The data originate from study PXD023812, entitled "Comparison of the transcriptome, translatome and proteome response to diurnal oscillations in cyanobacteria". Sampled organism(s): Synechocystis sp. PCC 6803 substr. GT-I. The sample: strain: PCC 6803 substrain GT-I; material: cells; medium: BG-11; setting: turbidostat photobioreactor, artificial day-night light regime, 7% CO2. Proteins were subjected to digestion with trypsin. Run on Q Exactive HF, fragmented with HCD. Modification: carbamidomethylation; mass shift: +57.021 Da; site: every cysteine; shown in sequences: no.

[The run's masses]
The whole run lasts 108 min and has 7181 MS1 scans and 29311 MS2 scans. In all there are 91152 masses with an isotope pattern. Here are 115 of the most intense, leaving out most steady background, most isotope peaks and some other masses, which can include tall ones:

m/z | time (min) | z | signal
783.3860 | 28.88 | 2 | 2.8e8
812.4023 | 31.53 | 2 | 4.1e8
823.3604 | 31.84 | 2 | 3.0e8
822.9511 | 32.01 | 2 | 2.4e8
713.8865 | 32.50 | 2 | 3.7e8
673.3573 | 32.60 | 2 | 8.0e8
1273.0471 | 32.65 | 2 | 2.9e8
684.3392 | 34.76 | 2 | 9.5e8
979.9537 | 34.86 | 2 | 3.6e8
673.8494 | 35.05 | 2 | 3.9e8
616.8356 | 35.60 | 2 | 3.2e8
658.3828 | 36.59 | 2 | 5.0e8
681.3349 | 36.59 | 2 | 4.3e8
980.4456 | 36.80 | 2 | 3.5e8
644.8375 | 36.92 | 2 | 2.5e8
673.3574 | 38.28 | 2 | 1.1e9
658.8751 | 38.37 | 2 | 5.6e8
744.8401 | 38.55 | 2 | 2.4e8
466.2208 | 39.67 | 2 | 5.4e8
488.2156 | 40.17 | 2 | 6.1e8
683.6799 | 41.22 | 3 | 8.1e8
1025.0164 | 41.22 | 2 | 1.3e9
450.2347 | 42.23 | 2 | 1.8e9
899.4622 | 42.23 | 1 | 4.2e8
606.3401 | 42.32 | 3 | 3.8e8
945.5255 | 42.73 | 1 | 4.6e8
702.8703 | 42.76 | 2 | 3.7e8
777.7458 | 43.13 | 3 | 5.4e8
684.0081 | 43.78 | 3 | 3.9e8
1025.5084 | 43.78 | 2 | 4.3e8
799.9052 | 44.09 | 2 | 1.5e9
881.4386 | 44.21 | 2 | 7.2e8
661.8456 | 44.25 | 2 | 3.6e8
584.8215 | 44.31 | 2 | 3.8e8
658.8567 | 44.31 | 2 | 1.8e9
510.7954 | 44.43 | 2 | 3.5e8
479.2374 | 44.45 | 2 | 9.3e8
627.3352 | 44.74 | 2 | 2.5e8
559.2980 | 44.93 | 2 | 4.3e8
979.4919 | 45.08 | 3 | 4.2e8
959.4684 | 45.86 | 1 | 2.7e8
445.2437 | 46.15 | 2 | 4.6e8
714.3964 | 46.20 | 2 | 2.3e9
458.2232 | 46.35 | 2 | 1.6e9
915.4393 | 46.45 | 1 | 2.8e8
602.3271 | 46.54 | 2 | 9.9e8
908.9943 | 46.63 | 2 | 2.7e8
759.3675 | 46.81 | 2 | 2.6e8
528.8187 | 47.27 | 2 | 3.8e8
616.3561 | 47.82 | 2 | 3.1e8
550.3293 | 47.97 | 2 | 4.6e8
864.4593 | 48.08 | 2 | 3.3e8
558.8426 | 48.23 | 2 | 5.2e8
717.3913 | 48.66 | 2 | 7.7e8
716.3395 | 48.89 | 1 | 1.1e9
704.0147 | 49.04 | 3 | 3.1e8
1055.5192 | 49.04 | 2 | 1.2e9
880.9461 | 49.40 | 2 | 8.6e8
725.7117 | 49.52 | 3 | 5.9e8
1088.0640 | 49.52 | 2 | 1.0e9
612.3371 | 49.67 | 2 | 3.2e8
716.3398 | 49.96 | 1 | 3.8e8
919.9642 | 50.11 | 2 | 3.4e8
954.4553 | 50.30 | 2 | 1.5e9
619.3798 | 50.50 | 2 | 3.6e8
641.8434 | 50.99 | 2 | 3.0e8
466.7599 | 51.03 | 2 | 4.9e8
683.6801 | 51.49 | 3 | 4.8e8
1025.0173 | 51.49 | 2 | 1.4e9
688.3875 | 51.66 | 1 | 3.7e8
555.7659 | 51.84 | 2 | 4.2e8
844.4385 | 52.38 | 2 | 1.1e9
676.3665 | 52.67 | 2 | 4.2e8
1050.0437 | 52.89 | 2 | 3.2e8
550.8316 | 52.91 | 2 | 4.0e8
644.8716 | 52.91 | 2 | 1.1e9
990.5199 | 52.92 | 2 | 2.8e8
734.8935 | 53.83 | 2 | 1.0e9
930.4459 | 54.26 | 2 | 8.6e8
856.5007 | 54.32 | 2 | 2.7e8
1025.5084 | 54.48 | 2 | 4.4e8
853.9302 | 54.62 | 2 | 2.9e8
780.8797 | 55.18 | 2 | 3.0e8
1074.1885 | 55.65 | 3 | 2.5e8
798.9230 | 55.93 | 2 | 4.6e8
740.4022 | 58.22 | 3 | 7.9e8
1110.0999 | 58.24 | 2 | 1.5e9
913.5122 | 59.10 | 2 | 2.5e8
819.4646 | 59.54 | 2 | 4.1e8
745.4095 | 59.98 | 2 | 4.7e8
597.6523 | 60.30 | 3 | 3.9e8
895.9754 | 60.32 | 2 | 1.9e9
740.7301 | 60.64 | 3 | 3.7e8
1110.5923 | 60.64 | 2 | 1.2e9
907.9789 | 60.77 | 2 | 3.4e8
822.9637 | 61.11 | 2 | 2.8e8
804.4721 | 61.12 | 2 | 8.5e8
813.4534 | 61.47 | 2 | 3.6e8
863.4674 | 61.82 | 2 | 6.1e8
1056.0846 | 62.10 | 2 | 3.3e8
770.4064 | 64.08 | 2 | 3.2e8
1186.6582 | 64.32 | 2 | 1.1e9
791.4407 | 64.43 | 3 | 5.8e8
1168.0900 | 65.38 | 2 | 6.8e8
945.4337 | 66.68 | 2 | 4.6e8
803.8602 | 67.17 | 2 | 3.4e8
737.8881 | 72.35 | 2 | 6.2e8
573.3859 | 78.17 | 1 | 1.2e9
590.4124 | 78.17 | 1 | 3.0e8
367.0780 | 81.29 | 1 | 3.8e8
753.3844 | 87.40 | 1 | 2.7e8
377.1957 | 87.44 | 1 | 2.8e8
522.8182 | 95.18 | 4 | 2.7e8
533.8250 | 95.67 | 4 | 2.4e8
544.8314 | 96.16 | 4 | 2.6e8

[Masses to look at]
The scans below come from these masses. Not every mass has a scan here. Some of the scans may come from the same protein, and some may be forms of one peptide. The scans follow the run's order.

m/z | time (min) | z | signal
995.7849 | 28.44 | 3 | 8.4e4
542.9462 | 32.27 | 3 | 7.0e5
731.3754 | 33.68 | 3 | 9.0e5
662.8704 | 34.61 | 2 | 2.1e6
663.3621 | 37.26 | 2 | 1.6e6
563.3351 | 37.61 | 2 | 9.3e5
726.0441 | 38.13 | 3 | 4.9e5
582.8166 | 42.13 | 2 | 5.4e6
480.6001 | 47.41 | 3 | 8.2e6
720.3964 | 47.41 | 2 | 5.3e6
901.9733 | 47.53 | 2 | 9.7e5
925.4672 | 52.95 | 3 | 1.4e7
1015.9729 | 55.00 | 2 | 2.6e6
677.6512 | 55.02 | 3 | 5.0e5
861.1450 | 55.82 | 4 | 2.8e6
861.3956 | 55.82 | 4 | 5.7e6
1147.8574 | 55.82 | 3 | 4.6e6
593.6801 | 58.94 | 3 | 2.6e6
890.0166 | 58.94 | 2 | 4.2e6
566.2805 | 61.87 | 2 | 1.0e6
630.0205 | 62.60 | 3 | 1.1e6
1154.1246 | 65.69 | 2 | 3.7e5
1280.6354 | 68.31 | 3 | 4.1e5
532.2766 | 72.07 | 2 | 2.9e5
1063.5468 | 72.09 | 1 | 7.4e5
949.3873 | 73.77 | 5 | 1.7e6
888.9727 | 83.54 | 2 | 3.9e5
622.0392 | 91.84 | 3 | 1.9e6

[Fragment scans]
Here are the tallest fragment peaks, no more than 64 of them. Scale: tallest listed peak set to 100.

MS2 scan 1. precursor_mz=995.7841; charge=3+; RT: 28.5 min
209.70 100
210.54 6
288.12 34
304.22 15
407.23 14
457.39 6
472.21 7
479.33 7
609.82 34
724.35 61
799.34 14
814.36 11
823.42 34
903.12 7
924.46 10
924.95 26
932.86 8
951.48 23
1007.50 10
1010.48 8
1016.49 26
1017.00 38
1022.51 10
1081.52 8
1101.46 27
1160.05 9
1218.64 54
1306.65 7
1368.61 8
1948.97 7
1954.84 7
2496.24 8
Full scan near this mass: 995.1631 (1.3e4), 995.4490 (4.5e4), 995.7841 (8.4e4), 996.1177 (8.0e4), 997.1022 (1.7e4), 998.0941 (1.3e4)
Identified fragments: none made
Rank 1: none found

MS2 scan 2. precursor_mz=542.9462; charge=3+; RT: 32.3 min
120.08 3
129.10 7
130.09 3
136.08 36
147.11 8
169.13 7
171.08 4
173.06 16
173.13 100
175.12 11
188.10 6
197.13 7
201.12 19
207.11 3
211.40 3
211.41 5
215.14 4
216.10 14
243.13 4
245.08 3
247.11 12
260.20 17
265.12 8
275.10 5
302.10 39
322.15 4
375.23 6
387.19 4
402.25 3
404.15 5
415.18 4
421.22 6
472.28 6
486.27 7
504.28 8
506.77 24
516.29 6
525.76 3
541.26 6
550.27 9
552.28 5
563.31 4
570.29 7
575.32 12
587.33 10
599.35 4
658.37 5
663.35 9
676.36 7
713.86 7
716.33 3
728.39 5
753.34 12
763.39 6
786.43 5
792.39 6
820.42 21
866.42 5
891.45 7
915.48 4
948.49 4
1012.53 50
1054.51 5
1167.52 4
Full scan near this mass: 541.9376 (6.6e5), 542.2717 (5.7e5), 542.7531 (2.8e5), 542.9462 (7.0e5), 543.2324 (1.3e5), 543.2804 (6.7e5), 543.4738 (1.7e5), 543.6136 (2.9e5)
Identified fragments: a2 173.13, y9 1012.53, internal GDE 302.10, y9++ 506.77, b2 201.12, y2 260.20, y1 147.11, y1-H2O 129.10, y13++ 713.86, y4 472.28, internal PEGEK 541.26, y7 786.43, internal LGDE 415.18, y10++ 563.31, y8 915.48, y1-NH3 130.09
Rank 1: SLGDEIPEGEKPDIK, almost certain, 99%
From: Magnesium-chelatase subunit ChlD (chlD, P72772)
Probable co-eluting peptide: NTASPVYAGSTAESLR (3+, m/z 541.94): y1 175.12, b2 216.10, y3 375.23, y4 504.28, b6 570.29, y5 575.32, y6 676.36, y7 763.39, y8 820.42, y9 891.45, y10 1054.51

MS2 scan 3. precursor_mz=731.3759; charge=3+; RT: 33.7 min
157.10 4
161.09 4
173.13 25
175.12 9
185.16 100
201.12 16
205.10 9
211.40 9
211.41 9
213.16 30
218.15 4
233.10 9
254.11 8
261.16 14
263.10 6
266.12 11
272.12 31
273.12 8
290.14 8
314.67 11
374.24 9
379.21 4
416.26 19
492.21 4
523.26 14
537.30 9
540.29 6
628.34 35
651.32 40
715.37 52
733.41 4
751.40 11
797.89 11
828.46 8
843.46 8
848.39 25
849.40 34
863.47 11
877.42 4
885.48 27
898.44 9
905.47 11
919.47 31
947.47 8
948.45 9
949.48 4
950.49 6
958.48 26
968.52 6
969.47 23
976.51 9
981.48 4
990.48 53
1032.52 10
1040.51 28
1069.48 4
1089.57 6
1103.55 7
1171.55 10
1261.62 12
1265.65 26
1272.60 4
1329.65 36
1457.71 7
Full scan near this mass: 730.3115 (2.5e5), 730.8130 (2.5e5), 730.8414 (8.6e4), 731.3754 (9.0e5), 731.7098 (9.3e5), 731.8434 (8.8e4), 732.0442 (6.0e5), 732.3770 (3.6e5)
Identified fragments: a2 185.16, y18++ 990.48, y6 715.37, y12 1329.65, y5 628.34, b2 213.16, y8 885.48, y12-CH4SO 1265.65, y18-CH4SO++ 958.48, internal IS-CO 173.13, y3 416.26, internal IS 201.12, y14++ 797.89, b8 863.47, y5++ 314.67, internal HQ 266.12, y9 1032.52, y1 175.12, internal SGQ 273.12, y7 828.46, y10 1103.55, y13 1457.71, b10 1089.57, y9-CH4SO 968.52, y18-H2O++ 981.48, internal QIH 379.21
Rank 1: VISGQIHQPEAM(+15.99)GLSPDLQR, almost certain, 99%
From: Ferredoxin (petF, P74159)

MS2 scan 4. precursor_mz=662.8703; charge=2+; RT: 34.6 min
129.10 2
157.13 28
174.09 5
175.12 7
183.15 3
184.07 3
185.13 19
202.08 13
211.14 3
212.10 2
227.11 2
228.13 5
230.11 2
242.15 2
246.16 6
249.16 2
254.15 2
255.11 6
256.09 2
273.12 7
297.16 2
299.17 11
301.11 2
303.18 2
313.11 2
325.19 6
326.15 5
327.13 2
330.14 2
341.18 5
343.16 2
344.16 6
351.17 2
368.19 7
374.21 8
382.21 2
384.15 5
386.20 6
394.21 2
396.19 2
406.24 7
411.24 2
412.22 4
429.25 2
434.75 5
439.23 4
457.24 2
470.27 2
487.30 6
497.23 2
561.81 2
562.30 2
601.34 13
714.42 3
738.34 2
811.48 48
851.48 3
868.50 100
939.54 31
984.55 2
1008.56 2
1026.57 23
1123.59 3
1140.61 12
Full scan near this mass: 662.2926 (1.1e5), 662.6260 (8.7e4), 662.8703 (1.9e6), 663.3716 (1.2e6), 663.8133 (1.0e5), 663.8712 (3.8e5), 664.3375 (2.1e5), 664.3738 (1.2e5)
Identified fragments: y8 868.50, y7 811.48, y9 939.54, a2 157.13, y10 1026.57, b2 185.13, internal NS 202.08, y5 601.34, y11 1140.61, b3 299.17, y3 374.21, b4-H2O 368.19, y1 175.12, internal NSA 273.12, y7++ 406.24, y4 487.30, b4 386.20, internal NSA-H2O 255.11, internal PIN 325.19, y2 246.16, internal LN 228.13, y8++ 434.75, internal NS-CO 174.09, b5-H2O 439.23, internal NS-H2O 184.07, internal PI 211.14, internal PI-CO 183.15, y11-NH3 1123.59, y8-NH3 851.48, y6 714.42, internal NSAG 330.14, b6-NH3 497.23, b5 457.24, y11-H2O++ M+1 562.30, a5 429.25, y11-H2O++ 561.81, internal IQ 242.15, y10-H2O 1008.56, y9++ 470.27, internal GPIN 382.21
Rank 1: ALNSAGPINIQAR, almost certain, 99%
From: Slr1616 protein (slr1616, P72894)

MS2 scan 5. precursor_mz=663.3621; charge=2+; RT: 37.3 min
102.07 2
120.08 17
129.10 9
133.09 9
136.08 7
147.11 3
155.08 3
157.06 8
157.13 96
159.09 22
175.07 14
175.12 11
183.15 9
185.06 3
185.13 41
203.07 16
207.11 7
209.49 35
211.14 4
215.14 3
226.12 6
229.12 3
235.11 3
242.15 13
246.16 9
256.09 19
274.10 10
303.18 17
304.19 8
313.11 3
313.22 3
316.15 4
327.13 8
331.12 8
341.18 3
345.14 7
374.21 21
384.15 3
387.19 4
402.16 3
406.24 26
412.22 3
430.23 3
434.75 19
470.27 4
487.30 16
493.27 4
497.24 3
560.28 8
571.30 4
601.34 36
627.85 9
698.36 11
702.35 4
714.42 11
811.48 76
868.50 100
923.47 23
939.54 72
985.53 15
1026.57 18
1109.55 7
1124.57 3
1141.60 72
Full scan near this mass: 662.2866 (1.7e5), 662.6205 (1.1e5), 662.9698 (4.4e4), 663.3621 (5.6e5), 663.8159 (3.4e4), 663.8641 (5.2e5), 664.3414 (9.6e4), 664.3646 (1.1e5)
Relative to scan 4, this peptide measures about 0.98 Da heavier. Shared peaks include that scan's y6, y7, y7++, y8, y8++, y9, y9++ and y10. Moved by the same mass: that scan's b4 to 387.19, y11 to 1141.60.
Identified fragments: y8 868.50, a2 157.13, y7 811.48, y9 939.54, y11 1141.60, b2 185.13, y5 601.34, y7++ 406.24, y3 374.21, internal N(+0.98)SA-H2O 256.09, y8++ 434.75, y10 1026.57, y4 487.30, internal N(+0.98)S 203.07, internal N(+0.98)S-CO 175.07, internal IQ 242.15, y1 175.12, y6 714.42, internal N(+0.98)SA 274.10, internal PI-CO 183.15, y12++ 627.85, y2 246.16, internal N(+0.98)SAG 331.12, internal AGP 226.12, y9++ 470.27, internal PI 211.14, y11++ 571.30, internal LN(+0.98)S 316.15, b4 387.19, b6-H2O 497.24, internal GP 155.08, internal LN(+0.98) 229.12, y11-NH3 1124.57, internal N(+0.98)S-H2O 185.06
Rank 1: ALN(+0.98)SAGPINIQAR, almost certain, 99%
From: Slr1616 protein (slr1616, P72894)

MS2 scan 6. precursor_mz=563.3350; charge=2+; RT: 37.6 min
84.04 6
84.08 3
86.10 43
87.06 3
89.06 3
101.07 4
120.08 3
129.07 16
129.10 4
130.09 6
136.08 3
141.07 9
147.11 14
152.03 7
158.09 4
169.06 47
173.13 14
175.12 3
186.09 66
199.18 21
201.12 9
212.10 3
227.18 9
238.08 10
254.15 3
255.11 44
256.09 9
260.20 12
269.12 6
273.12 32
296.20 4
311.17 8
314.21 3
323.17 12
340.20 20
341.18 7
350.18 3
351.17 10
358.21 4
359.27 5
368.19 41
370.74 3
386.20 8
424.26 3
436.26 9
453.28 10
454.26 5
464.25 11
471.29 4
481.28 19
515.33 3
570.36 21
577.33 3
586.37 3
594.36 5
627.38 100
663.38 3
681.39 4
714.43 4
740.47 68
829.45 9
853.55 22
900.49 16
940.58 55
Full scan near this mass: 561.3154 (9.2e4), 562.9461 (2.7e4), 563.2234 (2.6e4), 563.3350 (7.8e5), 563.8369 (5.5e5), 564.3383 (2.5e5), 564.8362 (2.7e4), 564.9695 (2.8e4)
Identified fragments: y6 627.38, y7 740.47, b2 186.09, y9 940.58, b2-NH3 169.06, b3-H2O 255.11, imm L/I 86.10, b4-H2O 368.19, b3 273.12, y8 853.55, internal LI-CO 199.18, y5 570.36, b5-H2O 481.28, y1 147.11, internal SL-CO 173.13, y2 260.20, b3-NH3 256.09, internal LI 227.18, internal SL 201.12, b4 386.20, internal PNV 311.17, internal GPN 269.12, imm Q-NH3 84.04, y1-NH3 130.09, y3 359.27, a4 358.21, a2 158.09, imm Q 101.07, y1-H2O 129.10, internal SLI-H2O 296.20, y7++ 370.74, imm K-NH3 84.08, internal SLI 314.21, internal PN 212.10, internal PNVI 424.26, imm N 87.06
Rank 1: GQSLIGPNVIK, almost certain, 99%
From: Sll1150 protein (sll1150, P73793)

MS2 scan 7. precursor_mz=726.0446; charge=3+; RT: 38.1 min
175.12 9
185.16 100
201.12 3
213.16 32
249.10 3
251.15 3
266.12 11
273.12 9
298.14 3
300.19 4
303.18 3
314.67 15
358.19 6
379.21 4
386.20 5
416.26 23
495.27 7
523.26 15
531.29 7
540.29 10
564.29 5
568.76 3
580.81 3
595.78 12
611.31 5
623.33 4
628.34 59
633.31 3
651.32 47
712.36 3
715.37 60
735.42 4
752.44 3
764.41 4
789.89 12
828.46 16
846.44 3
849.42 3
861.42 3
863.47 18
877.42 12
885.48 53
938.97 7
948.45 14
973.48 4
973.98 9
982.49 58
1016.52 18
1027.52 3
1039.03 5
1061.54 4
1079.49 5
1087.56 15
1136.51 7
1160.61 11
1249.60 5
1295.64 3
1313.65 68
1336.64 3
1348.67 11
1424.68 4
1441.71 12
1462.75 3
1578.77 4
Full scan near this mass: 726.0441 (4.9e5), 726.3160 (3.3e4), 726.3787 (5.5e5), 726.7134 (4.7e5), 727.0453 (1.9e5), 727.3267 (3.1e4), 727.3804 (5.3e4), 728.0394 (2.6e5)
Relative to scan 3, the neutral mass is about 15.99 Da lighter. Shared peaks include scan 3's b8, y1, y3, y5, y5++, y6, y7 and y8. Shifted by that mass, divided by the ion's charge: scan 3's y9 to 1016.52, y10 to 1087.56, y12 to 1313.65, y13 to 1441.71, y14++ to 789.89.
Identified fragments: a2 185.16, y12 1313.65, y6 715.37, y5 628.34, y18++ 982.49, y8 885.48, b2 213.16, y3 416.26, y9 1016.52, b8 863.47, y7 828.46, y10 1087.56, y5++ 314.67, y14++ 789.89, y13 1441.71, b11 1160.61, b13 1348.67, internal HQ 266.12, y18-NH3++ 973.98, y1 175.12, internal SGQ 273.12, y4 531.29, y17++ 938.97, y6++ 358.19, y19++ 1039.03, y5-NH3 611.31, internal ISGQ 386.20, y18-H2O++ 973.48, b3 300.19, b7 735.42, y14 1578.77, y13-NH3 1424.68, internal QIH 379.21, y13-H2O++ 712.36, internal IS 201.12, internal IH 251.15, internal PEA 298.14, y2 303.18, b11++ 580.81, y12-H2O 1295.64
Rank 1: VISGQIHQPEAMGLSPDLQR, almost certain, 99%
From: Ferredoxin (petF, P74159)

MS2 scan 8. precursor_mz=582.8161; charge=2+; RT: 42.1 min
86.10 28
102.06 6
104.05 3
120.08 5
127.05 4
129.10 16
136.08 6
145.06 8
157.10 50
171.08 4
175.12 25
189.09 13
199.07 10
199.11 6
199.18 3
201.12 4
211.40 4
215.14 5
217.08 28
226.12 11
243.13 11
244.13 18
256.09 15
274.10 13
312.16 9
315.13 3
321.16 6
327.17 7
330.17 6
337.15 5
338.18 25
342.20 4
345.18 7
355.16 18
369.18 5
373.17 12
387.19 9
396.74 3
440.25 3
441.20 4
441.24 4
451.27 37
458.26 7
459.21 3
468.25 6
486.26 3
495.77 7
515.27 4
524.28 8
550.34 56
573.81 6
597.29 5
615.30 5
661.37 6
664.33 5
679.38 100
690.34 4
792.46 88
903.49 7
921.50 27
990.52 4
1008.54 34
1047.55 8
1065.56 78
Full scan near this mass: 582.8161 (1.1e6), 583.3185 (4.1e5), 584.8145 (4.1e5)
Identified fragments: y5 679.38, y6 792.46, y9 1065.56, y4 550.34, b2 157.10, y3 451.27, y8 1008.54, imm L/I 86.10, internal SE 217.08, y7 921.50, y2 338.18, y1 175.12, b3 244.13, b4-H2O 355.16, a2 129.10, internal GSE-H2O 256.09, internal SE-CO 189.09, internal GSE 274.10, b4 373.17, b3-H2O 226.12, internal EL 243.13, internal SE-H2O 199.07, internal GSEL 387.19, internal SEL-H2O 312.16, y9-H2O++ 524.28, internal GS 145.06, y9-H2O 1047.55, a5 458.26, a4 345.18, y8-H2O++ 495.77, y7-H2O 903.49, internal SEL 330.17, imm E 102.06, imm Y 136.08, b5-H2O 468.25, parent-H2O++ 573.81, y5-H2O 661.37, y2-NH3 321.16, b6 615.30, internal EL-CO 215.14, b6-H2O 597.29, internal GS-H2O 127.05, internal LEV 342.20, b5 486.26, internal SELE 459.21, y6++ 396.74
Rank 1: VGSELEVLYR, almost certain, 99%
From: Putative biopolymer transport protein ExbB-like 2 (slr0677, P72941)

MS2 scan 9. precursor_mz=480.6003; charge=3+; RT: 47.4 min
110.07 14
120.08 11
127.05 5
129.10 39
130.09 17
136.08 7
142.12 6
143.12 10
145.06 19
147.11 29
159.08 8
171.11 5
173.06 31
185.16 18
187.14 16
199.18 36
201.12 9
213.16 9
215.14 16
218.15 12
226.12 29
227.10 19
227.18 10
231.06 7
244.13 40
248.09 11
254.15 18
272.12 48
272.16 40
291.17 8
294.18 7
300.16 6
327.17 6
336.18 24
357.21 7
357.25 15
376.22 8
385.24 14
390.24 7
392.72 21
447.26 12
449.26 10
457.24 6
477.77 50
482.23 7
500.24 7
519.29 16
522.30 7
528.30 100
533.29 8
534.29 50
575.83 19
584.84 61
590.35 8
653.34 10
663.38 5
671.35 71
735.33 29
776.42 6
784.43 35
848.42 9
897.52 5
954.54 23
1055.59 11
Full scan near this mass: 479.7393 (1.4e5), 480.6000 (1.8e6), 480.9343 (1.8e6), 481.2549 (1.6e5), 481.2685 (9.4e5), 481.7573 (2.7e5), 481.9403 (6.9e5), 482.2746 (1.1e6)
Identified fragments: y11++ 528.30, y7 671.35, y12++ 584.84, y10++ 477.77, y6 534.29, b3 272.12, a3 244.13, internal LTG 272.16, y1-H2O 129.10, internal LL-CO 199.18, y8 784.43, b2 173.06, y1 147.11, y7++ 336.18, y10 954.54, y8++ 392.72, a2 145.06, y12-H2O++ 575.83, internal VL-CO 185.16, internal LTG-H2O 254.15, y1-NH3 130.09, internal LT-CO 187.14, y11-H2O++ 519.29, internal LT 215.14, internal LTGL 385.24, imm H 110.07, y5 447.26, y2 218.15, y11 1055.59, internal GL-CO 143.12, y7-H2O 653.34, internal LL 227.18, y9++ 449.26, y2-NH3 201.12, internal VL 213.16, y4 376.22, internal TG 159.08, y7-H2O++ 327.17, internal GL 171.11, y9 897.52
Rank 1: N(+0.98)GVLTGLLHSAGTAK, highly likely, 95%
From: Sll0887 protein (sll0887, Q55361)

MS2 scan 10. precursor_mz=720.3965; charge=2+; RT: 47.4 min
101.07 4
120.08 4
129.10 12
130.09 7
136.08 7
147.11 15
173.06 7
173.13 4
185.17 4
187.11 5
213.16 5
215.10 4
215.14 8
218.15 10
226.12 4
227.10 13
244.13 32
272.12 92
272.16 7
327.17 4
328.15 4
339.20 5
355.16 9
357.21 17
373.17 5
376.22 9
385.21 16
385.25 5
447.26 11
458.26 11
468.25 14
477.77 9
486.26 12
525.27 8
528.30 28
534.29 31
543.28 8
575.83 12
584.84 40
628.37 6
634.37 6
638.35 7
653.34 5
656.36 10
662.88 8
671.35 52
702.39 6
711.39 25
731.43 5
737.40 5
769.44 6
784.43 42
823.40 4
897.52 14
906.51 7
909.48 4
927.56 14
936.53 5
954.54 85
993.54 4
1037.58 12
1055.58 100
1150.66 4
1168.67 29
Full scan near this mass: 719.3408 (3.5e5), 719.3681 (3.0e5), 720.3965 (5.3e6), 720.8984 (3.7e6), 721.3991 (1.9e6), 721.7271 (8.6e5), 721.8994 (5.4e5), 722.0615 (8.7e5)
Same neutral mass as scan 9, in a different charge state and at about the same time. The peaks in common include scan 9's y7, y8, y9, y10, y10++, y11, y11++ and y12++.
Identified fragments: y11 1055.58, b3 272.12, y10 954.54, y7 671.35, y8 784.43, y12++ 584.84, a3 244.13, y6 534.29, y12 1168.67, y11++ 528.30, parent-H2O++ 711.39, a4 357.21, b4 385.21, y1 147.11, y9 897.52, b5-H2O 468.25, y1-H2O 129.10, y12-H2O++ 575.83, b5 486.26, y11-H2O 1037.58, y5 447.26, a5 458.26, y2 218.15, b7 656.36, y10++ 477.77, y4 376.22, y14++ 662.88, b6 543.28, internal LT 215.14, b6-H2O 525.27, b7-H2O 638.35, b9 906.51, y1-NH3 130.09, internal LTG 272.16, b2 173.06, y13++ 634.37, b8 769.44, a7 628.37, y10-H2O 936.53, internal VL 213.16, y7-H2O 653.34, internal LTGL 385.25, internal VL-CO 185.17, b10 993.54, y12-H2O 1150.66
Rank 1: N(+0.98)GVLTGLLHSAGTAK, almost certain, 99%
From: Sll0887 protein (sll0887, Q55361)

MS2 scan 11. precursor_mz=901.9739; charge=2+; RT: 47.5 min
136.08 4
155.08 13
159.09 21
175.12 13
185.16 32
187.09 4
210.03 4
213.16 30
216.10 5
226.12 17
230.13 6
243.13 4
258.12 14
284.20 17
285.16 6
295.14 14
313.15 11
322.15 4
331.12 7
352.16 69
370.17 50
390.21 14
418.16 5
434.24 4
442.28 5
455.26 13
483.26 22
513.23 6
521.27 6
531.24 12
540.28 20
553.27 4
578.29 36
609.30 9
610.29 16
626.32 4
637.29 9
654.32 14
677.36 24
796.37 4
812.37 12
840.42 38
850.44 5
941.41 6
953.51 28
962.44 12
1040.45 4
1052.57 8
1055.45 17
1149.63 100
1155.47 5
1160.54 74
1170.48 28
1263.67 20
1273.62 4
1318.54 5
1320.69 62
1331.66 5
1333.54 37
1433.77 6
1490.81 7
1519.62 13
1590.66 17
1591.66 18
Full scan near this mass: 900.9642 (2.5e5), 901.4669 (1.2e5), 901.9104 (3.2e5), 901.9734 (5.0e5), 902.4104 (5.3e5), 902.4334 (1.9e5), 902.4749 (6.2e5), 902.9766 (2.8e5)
Identified fragments: y11 1149.63, b5-H2O 352.16, y13 1320.69, b5 370.17, y8 840.42, y6 578.29, internal VL-CO 185.16, internal VL 213.16, y9 953.51, y7 677.36, b6 483.26, y12 1263.67, b7 540.28, b3 226.12, b8 654.32, b4-H2O 295.14, b2 155.08, a6 455.26, y1 175.12, b4 313.15, b8-NH3 637.29, y10 1052.57, y15 1490.81, a4 285.16, y5 521.27, y14 1433.77, internal GAS 216.10, b10 850.44, a8 626.32, imm Y 136.08, y4 434.24
Rank 1: (+26.02)-AGASGIGNPVLYVGSTTGR, highly likely, 90%
From: Phosphoribosylformylglycinamidine synthase subunit PurL (purL, P72644)

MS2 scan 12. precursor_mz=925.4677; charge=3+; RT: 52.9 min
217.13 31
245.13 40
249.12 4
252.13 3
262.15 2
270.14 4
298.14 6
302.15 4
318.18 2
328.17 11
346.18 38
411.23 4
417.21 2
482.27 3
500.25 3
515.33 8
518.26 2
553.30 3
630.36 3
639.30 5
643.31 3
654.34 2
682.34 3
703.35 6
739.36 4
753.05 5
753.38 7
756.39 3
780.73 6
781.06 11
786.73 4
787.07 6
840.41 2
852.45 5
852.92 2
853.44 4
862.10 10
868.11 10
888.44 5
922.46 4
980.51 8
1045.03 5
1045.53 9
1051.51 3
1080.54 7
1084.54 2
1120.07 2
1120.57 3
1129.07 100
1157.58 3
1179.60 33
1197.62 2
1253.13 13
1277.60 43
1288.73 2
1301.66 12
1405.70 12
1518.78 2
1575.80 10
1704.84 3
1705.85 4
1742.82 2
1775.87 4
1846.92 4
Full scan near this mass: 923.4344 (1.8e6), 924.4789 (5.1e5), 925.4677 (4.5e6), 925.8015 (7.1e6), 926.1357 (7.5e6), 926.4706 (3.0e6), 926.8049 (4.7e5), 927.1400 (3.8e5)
Identified fragments: y20++ 1129.07, y10 1277.60, internal PF 245.13, internal PFT 346.18, y21++ 1179.60, internal PF-CO 217.13, y22++ 1253.13, y11 1405.70, y23++ 1301.66, internal PFT-H2O 328.17, y23+++ 868.11, y13 1575.80, y18++ M+1 1045.53, y17++ 980.51, y4 515.33, y19++ 1080.54, internal PAE 298.14, y11++ 703.35, y18++ 1045.03, y15++ 888.44, y10++ 639.30, y16 1846.92, internal FT 249.12, internal PAEI 411.23, b17-H2O++ 853.44, b3 270.14, y7 922.46, y14 M+1 1705.85, y15 1775.87, y5 630.36, y14 1704.84, b5-H2O 500.25, y8 1051.51, y20-NH3++ 1120.57, internal PFTPAE 643.31, internal PAEIAA 553.30, b3-H2O 252.13, y14++ 852.92, b5 518.26, b4 417.21, y20-H2O++ 1120.07, y12 1518.78
Rank 1: TAPFTPAEIAAEGIKPEEYEDIVQR, almost certain, 99%
From: Phosphoribosylformylglycinamidine synthase subunit PurL (purL, P72644)

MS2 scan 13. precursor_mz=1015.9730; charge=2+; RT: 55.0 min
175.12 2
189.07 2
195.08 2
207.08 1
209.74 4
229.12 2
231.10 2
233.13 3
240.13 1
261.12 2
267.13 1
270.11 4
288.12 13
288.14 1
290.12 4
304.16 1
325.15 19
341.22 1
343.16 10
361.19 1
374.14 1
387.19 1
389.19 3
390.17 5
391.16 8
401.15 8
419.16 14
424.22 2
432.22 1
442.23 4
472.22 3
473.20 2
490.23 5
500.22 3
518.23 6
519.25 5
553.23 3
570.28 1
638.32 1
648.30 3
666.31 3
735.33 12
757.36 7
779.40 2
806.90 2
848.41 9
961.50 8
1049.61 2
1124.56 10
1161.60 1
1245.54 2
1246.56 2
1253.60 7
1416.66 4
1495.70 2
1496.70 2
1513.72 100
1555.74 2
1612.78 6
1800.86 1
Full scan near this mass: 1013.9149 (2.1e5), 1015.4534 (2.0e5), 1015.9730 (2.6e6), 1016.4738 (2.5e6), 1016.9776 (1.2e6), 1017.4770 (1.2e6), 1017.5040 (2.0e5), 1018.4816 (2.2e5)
Identified fragments: y12 1513.72, b4 419.16, b3 288.12, y6 735.33, y9 1124.56, y7 848.41, y8 961.50, b4-H2O 401.15, a4 391.16, y12++ 757.36, y10 1253.60, y13 1612.78, b5 518.23, a5 490.23, internal PYE 390.17, y4 519.25, internal TGM 290.12, y11 1416.66, b3-H2O 270.11, internal PYEY 553.23, internal PY-CO 233.13, internal PYEYL 666.31, internal TGMV 389.19, b5-H2O 500.22, y5 648.30, internal PY 261.12, y12-NH3 1496.70, internal PYEYLL 779.40, y12-H2O 1495.70, y13++ 806.90, internal GM 189.07, y1 175.12, b2 231.10, y15 1800.86, internal GMV 288.14, y3 432.22, y2 304.16
Rank 1: ETGMVPYEYLLSESQER, almost certain, 99%
From: Phosphoribosylformylglycinamidine synthase subunit PurL (purL, P72644)

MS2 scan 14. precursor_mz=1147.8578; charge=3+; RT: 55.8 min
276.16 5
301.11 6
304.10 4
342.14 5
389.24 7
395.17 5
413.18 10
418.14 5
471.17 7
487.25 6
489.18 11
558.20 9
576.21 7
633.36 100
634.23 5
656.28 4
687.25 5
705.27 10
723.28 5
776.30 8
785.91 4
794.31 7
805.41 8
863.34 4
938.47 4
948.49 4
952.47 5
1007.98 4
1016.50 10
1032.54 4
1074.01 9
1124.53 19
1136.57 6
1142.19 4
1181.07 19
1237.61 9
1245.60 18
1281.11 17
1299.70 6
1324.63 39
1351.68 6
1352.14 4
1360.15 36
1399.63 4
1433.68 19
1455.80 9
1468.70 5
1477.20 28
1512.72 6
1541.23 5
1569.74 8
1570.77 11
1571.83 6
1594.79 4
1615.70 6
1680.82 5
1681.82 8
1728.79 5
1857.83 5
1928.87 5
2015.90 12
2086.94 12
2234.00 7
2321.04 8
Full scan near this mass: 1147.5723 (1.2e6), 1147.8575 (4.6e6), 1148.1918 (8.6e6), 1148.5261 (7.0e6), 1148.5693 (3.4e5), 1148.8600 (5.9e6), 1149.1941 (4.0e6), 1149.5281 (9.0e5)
Identified fragments: y5 633.36, y24++ 1324.63, y25++ 1360.15, y27++ 1477.20, y26++ 1433.68, y21++ 1181.07, y20++ 1124.53, y22++ 1245.60, y23++ 1281.11, b6 489.18, y18++ 1016.50, b8-H2O 705.27, b7-H2O 558.20, y19++ 1074.01, y13 1455.80, b9-H2O 776.30, y30++ 1569.74, y7 805.41, b6-H2O 471.17, y3 389.24, b9 794.31, b7 576.21, y28++ 1512.72, internal PFLE 487.25, y12 1299.70, y17++ 952.47, y27-NH3++ 1468.70, b5 418.14, y2 276.16, y29++ 1541.23, b8 723.28, y14++ 785.91, y9 1032.54, b10-H2O 863.34, parent-NH3+++ 1142.19, y18-NH3++ 1007.98, b3 304.10
Rank 1: DGMGGASFASAELTDQSMDDRPAVQVGDPFLEK, almost certain, 99%
From: Phosphoribosylformylglycinamidine synthase subunit PurL (purL, P72644)
Probable co-eluting peptide: ELADALSNELTSTGNFQVVER (2+, m/z 1147.07): y8 948.49, y10 1136.57, y11 1237.61, y15 1680.82

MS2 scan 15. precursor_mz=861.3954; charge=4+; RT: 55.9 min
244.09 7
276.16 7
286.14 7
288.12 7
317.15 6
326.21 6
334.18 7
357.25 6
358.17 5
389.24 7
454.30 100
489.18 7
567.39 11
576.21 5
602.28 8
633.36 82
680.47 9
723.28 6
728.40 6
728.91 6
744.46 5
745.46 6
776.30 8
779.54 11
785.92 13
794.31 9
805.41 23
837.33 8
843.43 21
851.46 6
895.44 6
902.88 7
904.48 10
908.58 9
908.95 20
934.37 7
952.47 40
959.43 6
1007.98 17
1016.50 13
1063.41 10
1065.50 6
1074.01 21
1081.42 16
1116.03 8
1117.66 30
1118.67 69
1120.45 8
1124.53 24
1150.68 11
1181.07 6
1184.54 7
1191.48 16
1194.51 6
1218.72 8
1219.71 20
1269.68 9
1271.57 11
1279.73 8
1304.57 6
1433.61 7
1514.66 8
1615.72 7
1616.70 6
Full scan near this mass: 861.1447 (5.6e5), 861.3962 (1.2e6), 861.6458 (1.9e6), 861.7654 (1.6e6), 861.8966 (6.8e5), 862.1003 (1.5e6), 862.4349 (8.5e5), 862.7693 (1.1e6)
Identified fragments: y5 633.36, y17++ 952.47, y20++ 1124.53, y7 805.41, y19++ 1074.01, y15++ 843.43, y16++ 908.95, y18-NH3++ 1007.98, b12 1081.42, y18++ 1016.50, y14++ 785.92, y8 904.48, b12-H2O 1063.41, b9 794.31, y20-NH3++ 1116.03, b9-H2O 776.30, b11-H2O 934.37, y2 276.16, internal SAE 288.12, internal DQ 244.09, b6 489.18, y3 389.24, y21++ 1181.07, y13++ M+1 728.91, y13++ 728.40, y19-NH3++ 1065.50, b8 723.28, b13 1194.51, b7 576.21
Rank 1: DGMGGASFASAELTDQSMDDRPAVQVGDPFLEK via the M+1 peak, almost certain, 99%
From: Phosphoribosylformylglycinamidine synthase subunit PurL (purL, P72644)

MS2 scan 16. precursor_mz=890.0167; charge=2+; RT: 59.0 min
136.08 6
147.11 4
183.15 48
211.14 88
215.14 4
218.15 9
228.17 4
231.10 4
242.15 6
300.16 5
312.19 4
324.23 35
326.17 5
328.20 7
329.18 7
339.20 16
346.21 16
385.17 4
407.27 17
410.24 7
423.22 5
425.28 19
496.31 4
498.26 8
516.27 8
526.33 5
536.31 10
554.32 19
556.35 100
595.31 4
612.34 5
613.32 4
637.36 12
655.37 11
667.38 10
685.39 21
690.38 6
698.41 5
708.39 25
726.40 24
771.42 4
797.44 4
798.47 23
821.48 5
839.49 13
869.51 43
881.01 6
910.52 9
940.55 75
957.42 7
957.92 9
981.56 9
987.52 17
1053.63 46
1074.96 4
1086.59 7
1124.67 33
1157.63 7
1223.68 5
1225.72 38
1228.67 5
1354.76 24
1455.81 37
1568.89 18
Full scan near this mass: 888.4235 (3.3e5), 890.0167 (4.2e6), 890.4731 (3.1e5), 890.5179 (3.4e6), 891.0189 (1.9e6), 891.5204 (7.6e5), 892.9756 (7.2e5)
Identified fragments: y5 556.35, b2 211.14, y9 940.55, a2 183.15, y10 1053.63, y8 869.51, y12 1225.72, y14 1455.81, b3 324.23, y11 1124.67, b7-H2O 708.39, b7 726.40, y13 1354.76, y7 798.47, y6 685.39, b5 554.32, b4 425.28, y15 1568.89, b4-H2O 407.27, y3 346.21, internal PIQ 339.20, b8 839.49, b6-H2O 637.36, b6 655.37, y6-H2O 667.38, b5-H2O 536.31, y2 218.15, b10 981.56, b9 910.52, y3-H2O 328.20, internal PIQA 410.24, y3-NH3 329.18, parent-H2O++ 881.01, internal IQ 242.15, a5 526.33, a7 698.41, b8-H2O 821.48, b12 1223.68, internal LT 215.14, internal TE 231.10, y1 147.11
Rank 1: PLLTETAIAALEPIQAK, almost certain, 99%
From: Tryptophan--tRNA ligase (trpS, P73655)

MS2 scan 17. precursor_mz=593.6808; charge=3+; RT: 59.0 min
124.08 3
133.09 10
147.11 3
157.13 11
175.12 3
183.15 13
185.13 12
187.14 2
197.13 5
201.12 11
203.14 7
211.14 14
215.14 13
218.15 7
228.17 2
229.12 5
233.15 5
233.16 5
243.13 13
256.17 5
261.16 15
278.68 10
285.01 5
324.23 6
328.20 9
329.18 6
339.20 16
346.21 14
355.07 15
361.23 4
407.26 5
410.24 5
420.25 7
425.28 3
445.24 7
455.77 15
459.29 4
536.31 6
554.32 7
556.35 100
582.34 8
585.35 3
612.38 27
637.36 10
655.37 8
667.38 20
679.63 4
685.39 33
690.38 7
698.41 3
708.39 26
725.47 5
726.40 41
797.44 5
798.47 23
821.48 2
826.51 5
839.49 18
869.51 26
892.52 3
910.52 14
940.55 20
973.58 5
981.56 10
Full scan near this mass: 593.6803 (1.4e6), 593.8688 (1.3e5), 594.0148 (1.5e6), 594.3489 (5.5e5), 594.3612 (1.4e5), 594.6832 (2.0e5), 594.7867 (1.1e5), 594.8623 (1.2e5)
The same neutral mass as scan 16, in a different charge state and at about the same time. Shared peaks include that scan's y1, y2, y3, y5, y6, y7, y8 and y9.
Identified fragments: y5 556.35, b7 726.40, y6 685.39, y8 869.51, b7-H2O 708.39, y7 798.47, y9 940.55, y6-H2O 667.38, b8 839.49, internal PIQ 339.20, b9 910.52, b2 211.14, y3 346.21, internal LT 215.14, a2 183.15, internal LE 243.13, internal AI 185.13, y2-NH3 201.12, internal AI-CO 157.13, b6-H2O 637.36, b10 981.56, y5++ 278.68, y3-H2O 328.20, b6 655.37, b5 554.32, y2 218.15, b3 324.23, y3-NH3 329.18, b5-H2O 536.31, internal AIA 256.17, internal PIQA 410.24, b4-H2O 407.26, internal LT-H2O 197.13, y4 459.29, y1 147.11, b9-H2O 892.52, a7 698.41, b4 425.28, b8-H2O 821.48, internal LT-CO 187.14
Rank 1: PLLTETAIAALEPIQAK, almost certain, 99%
From: Tryptophan--tRNA ligase (trpS, P73655)

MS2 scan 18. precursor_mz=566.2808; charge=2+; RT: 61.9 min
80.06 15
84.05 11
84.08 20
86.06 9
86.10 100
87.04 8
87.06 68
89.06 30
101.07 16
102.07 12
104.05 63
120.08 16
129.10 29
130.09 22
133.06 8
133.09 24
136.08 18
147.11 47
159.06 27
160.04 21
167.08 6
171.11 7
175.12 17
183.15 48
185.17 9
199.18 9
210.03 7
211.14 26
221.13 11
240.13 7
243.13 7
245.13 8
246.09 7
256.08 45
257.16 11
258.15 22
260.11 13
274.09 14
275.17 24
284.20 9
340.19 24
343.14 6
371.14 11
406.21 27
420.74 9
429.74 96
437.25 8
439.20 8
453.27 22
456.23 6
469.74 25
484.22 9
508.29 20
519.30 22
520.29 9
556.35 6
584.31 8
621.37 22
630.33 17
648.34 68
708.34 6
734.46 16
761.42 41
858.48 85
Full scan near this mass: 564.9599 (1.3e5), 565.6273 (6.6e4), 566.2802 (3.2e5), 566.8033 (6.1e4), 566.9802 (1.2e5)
Identified fragments: imm L/I 86.10, y7++ 429.74, y7 858.48, imm N 87.06, y5 648.34, imm M 104.05, internal PI-CO 183.15, y1 147.11, b2-H2O 256.08, y6 761.42, y1-H2O 129.10, y3 406.21, internal PI 211.14, internal PIE 340.19, y2 275.17, y4 519.30, y2-NH3 258.15, y1-NH3 130.09, internal PIEL 453.27, b1 160.04, imm K-NH3 84.08, y5-H2O 630.33, imm Q 101.07, b2 274.09, internal MQ 260.11, b3 371.14, y2-H2O 257.16, imm E-H2O 84.05, b4 484.22, y7-H2O++ 420.74, internal PIELM 584.31, internal LM 245.13, internal IE 243.13, a2 246.09, a3 343.14, a4 456.23, b6-H2O 708.34
Rank 1: (+27.99)-MNPIELMQK, highly likely, 90%
From: Putative biopolymer transport protein ExbB-like 2 (slr0677, P72941)

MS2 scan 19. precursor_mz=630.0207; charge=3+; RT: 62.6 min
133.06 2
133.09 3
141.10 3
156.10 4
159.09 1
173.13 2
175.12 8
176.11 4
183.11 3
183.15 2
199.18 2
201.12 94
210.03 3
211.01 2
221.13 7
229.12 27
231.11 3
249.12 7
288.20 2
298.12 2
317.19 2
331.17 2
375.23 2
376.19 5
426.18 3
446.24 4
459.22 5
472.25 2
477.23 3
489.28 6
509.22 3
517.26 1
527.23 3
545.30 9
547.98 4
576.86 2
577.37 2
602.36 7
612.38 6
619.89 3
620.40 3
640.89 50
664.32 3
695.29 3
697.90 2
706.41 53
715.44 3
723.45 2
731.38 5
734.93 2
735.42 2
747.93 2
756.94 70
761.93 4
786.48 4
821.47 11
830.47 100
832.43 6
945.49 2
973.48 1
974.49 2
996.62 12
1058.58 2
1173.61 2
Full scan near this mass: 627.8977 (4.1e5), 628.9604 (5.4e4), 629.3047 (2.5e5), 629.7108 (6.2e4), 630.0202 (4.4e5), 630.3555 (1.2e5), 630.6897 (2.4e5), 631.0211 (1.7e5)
Identified fragments: y15++ 830.47, a2 201.12, y14++ 756.94, y13++ 706.41, y12++ 640.89, b2 229.12, y9 996.62, y15-H2O++ 821.47, y1 175.12, y5 602.36, internal FT-CO 221.13, internal FT 249.12, y11++ 612.38, y4 489.28, b4-H2O 459.22, b3 376.19, y7 786.48, y6 715.44, b4 477.23, internal FT-H2O 231.11, y14-H2O++ 747.93, y10++ M+1 577.37, y10++ 576.86, y3 375.23, y2 288.20, y13-NH3++ 697.90, b11 1173.61, y4-NH3 472.25
Rank 1: DIFTMGARPIAILNSLR, almost certain, 99%
From: Phosphoribosylformylglycinamidine synthase subunit PurL (purL, P72644)

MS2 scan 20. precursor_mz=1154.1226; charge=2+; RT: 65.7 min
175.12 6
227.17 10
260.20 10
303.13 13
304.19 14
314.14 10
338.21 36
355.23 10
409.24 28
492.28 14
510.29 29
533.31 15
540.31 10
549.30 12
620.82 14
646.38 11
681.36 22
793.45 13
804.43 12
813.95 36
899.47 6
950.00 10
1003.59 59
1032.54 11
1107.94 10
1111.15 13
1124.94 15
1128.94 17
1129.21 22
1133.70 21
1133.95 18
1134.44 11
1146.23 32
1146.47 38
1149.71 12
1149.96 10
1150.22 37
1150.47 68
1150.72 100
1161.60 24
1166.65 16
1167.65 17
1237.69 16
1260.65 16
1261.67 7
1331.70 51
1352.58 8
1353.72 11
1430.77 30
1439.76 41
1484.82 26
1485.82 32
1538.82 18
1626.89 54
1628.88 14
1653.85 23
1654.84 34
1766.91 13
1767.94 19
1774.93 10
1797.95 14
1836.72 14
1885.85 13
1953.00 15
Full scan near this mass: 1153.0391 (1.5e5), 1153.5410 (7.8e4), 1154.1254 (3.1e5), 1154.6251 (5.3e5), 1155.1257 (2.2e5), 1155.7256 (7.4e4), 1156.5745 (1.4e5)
Identified fragments: y14 1626.89, y11 1331.70, b3 338.21, y14++ 813.95, b15-H2O 1485.82, y12 1430.77, b5 510.29, b4 409.24, y9 1161.60, b7 681.36, y10 1260.65, y4 533.31, y18-NH3 1953.00, b5-H2O 492.28, y16 1797.95, y6 804.43, b6-H2O 549.30, y8 1032.54, y17++ 950.00, b17 1774.93, y2 260.20, y16++ 899.47
Rank 1: (-17.03)-QLLATGNPVVAVELDRDLCLK, almost certain, 99%
From: Ribosomal RNA small subunit methyltransferase A (rsmA, P72666)

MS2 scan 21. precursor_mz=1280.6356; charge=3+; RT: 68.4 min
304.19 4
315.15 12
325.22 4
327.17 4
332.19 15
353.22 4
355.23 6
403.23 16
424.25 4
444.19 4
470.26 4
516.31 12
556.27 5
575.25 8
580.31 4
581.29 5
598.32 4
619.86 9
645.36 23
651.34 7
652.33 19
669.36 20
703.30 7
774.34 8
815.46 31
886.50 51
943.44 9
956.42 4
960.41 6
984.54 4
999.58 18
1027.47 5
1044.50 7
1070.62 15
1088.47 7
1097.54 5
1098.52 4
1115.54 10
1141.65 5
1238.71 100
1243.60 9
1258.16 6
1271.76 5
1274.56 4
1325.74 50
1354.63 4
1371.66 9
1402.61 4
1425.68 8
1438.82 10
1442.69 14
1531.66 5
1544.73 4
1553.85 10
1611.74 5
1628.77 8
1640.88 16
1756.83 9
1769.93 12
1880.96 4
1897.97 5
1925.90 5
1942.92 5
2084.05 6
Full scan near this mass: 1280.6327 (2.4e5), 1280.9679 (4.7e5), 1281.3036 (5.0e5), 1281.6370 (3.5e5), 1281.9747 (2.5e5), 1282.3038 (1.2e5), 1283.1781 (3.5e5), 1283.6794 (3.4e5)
Identified fragments: y13 1238.71, y9 886.50, y14 1325.74, y8 815.46, y6 645.36, b6 669.36, b6-NH3 652.33, y10 999.58, y17 1640.88, y4 403.23, y3 332.19, y11 1070.62, b13 1442.69, internal WQ 315.15, y18 1769.93, y5 516.31, y16 1553.85, y15 1438.82, b10 1115.54, b12 1371.66, b11 1243.60, y13++ 619.86, b15 1756.83, b14 1628.77, internal PDYAQ 575.25, b13-NH3 1425.68, b9 1044.50, b6-H2O 651.34, internal PDYAQQ 703.30, y20 2084.05, b3 355.23, b16 1942.92, b14-NH3 1611.74, b5-NH3 581.29, y12 1141.65, y19 1897.97, b9-NH3 1027.47, b16-NH3 1925.90, y19-NH3 1880.96, b4 470.26, b5 598.32, internal WQE 444.19, internal PAAIA 424.25, internal PAAI 353.22, b5-H2O 580.31, internal SPAA 327.17, b12-NH3 1354.63
Rank 1: QLLDQAPDYAQQAWQWQESDLSPAAIAGIEIAGQK, almost certain, 99%
From: Phosphoribosylformylglycinamidine synthase subunit PurL (purL, P72644)

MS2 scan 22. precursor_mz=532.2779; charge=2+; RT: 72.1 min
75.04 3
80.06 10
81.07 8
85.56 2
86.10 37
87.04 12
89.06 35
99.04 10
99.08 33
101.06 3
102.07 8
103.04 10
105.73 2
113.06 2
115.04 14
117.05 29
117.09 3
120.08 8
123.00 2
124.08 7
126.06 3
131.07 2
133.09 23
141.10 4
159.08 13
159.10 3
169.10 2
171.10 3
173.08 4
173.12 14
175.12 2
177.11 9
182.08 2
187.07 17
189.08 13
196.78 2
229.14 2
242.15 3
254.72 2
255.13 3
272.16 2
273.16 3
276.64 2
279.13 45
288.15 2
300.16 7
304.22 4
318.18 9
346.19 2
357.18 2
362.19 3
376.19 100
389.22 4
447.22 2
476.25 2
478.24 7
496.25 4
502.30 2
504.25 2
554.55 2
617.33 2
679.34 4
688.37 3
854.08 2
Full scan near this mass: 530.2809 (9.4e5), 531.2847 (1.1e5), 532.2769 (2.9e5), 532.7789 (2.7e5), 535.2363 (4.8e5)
Identified fragments: y3 376.19, y2 279.13, imm L/I 86.10, b2 187.07, a2 159.08, internal LGF 318.18, imm F 120.08, b3 300.16, internal ALGF 389.22, internal AP-CO 141.10, b7 688.37, internal ALG 242.15, a5 476.25, b6 617.33, a3 272.16, y1 182.08, y4 447.22, b5 504.25, internal AP 169.10, b4 357.18
Rank 1: DALGFLAPPY, almost certain, 99%
From: Tryptophan--tRNA ligase (trpS, P73655)

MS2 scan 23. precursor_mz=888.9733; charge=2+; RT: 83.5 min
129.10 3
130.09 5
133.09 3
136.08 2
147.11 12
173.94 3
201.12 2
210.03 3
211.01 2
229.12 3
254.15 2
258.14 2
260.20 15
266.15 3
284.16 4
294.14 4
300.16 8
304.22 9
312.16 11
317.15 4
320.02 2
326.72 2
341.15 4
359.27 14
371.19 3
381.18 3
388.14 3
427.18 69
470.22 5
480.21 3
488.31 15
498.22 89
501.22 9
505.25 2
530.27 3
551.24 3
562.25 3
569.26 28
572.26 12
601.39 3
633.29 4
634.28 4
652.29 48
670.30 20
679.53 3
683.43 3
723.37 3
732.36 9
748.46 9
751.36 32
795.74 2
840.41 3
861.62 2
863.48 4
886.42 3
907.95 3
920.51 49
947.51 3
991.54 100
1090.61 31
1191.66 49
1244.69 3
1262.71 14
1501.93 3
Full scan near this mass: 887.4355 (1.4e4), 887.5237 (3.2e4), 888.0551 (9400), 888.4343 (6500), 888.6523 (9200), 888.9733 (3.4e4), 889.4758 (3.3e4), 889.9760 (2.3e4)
Identified fragments: y9 991.54, b5-NH3 498.22, b4-NH3 427.18, y8 920.51, y11 1191.66, y10 1090.61, b6-NH3 569.26, b7-NH3 670.30, y4 488.31, y2 260.20, y3 359.27, y12 1262.71, y1 147.11, b3-NH3 312.16, y6 748.46, internal IDA 300.16, y1-NH3 130.09, y7 863.48, y12-H2O 1244.69, b9-NH3 840.41, y5 601.39, internal ID 229.12, internal IDAA 371.19, y1-H2O 129.10, internal SI 201.12
Rank 1: QSIDAATVAGDFLEVLK, almost certain, 99%
From: Sll0887 protein (sll0887, Q55361)

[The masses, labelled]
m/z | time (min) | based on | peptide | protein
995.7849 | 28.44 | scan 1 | unlabelled | -
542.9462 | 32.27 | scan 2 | SLGDEIPEGEKPDIK | chlD
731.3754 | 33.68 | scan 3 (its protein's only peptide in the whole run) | VISGQIHQPEAM(+15.99)GLSPDLQR | petF (rests on one peptide)
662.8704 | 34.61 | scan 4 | ALNSAGPINIQAR | Slr1616 protein (P72894)
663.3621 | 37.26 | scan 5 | ALN(+0.98)SAGPINIQAR | Slr1616 protein (P72894)
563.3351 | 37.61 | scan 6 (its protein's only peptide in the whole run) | GQSLIGPNVIK | Sll1150 protein (P73793) (rests on one peptide)
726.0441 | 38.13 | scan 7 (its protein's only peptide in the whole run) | VISGQIHQPEAMGLSPDLQR | petF (rests on one peptide)
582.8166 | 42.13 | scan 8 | VGSELEVLYR | slr0677
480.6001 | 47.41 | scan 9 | N(+0.98)GVLTGLLHSAGTAK | Sll0887 protein (Q55361)
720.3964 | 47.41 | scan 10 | N(+0.98)GVLTGLLHSAGTAK | Sll0887 protein (Q55361)
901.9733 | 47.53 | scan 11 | (+26.02)-AGASGIGNPVLYVGSTTGR | purL
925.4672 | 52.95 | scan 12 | TAPFTPAEIAAEGIKPEEYEDIVQR | purL
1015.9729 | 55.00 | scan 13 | ETGMVPYEYLLSESQER | purL
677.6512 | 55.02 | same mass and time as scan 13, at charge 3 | ETGMVPYEYLLSESQER | purL
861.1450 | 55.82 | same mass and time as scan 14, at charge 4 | DGMGGASFASAELTDQSMDDRPAVQVGDPFLEK | purL
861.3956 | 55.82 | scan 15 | DGMGGASFASAELTDQSMDDRPAVQVGDPFLEK via the M+1 peak | purL
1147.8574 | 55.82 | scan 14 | DGMGGASFASAELTDQSMDDRPAVQVGDPFLEK | purL
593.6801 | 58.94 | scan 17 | PLLTETAIAALEPIQAK | trpS
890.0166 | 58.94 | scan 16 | PLLTETAIAALEPIQAK | trpS
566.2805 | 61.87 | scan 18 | (+27.99)-MNPIELMQK | slr0677
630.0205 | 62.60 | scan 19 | DIFTMGARPIAILNSLR | purL
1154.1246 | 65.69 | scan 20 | (-17.03)-QLLATGNPVVAVELDRDLCLK | rsmA
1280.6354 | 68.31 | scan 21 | QLLDQAPDYAQQAWQWQESDLSPAAIAGIEIAGQK | purL
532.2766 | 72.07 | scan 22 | DALGFLAPPY | trpS
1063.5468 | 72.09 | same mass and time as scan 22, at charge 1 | DALGFLAPPY | trpS
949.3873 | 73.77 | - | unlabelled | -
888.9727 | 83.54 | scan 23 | QSIDAATVAGDFLEVLK | Sll0887 protein (Q55361)
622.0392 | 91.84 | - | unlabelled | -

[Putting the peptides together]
- Scans 8 and 18: 2 peptides of Putative biopolymer transport protein ExbB-like 2 (slr0677, P72941). These scans cover residues 1-9 and 193-202 of its 227 residues.
- Scans 9, 10 and 23: 2 peptides of Sll0887 protein (sll0887, Q55361). These scans cover residues 308-322 and 400-416 of its 446 residues.
- Scans 11, 12, 13, 14, 15, 19 and 21: 6 peptides of Phosphoribosylformylglycinamidine synthase subunit PurL (purL, P72644). These scans cover residues 2-26, 114-130, 194-245, 297-313 and 376-410 of its 768 residues.
- Scans 16, 17 and 22: 2 peptides of Tryptophan--tRNA ligase (trpS, P73655). These scans cover residues 277-293 and 328-337 of its 337 residues.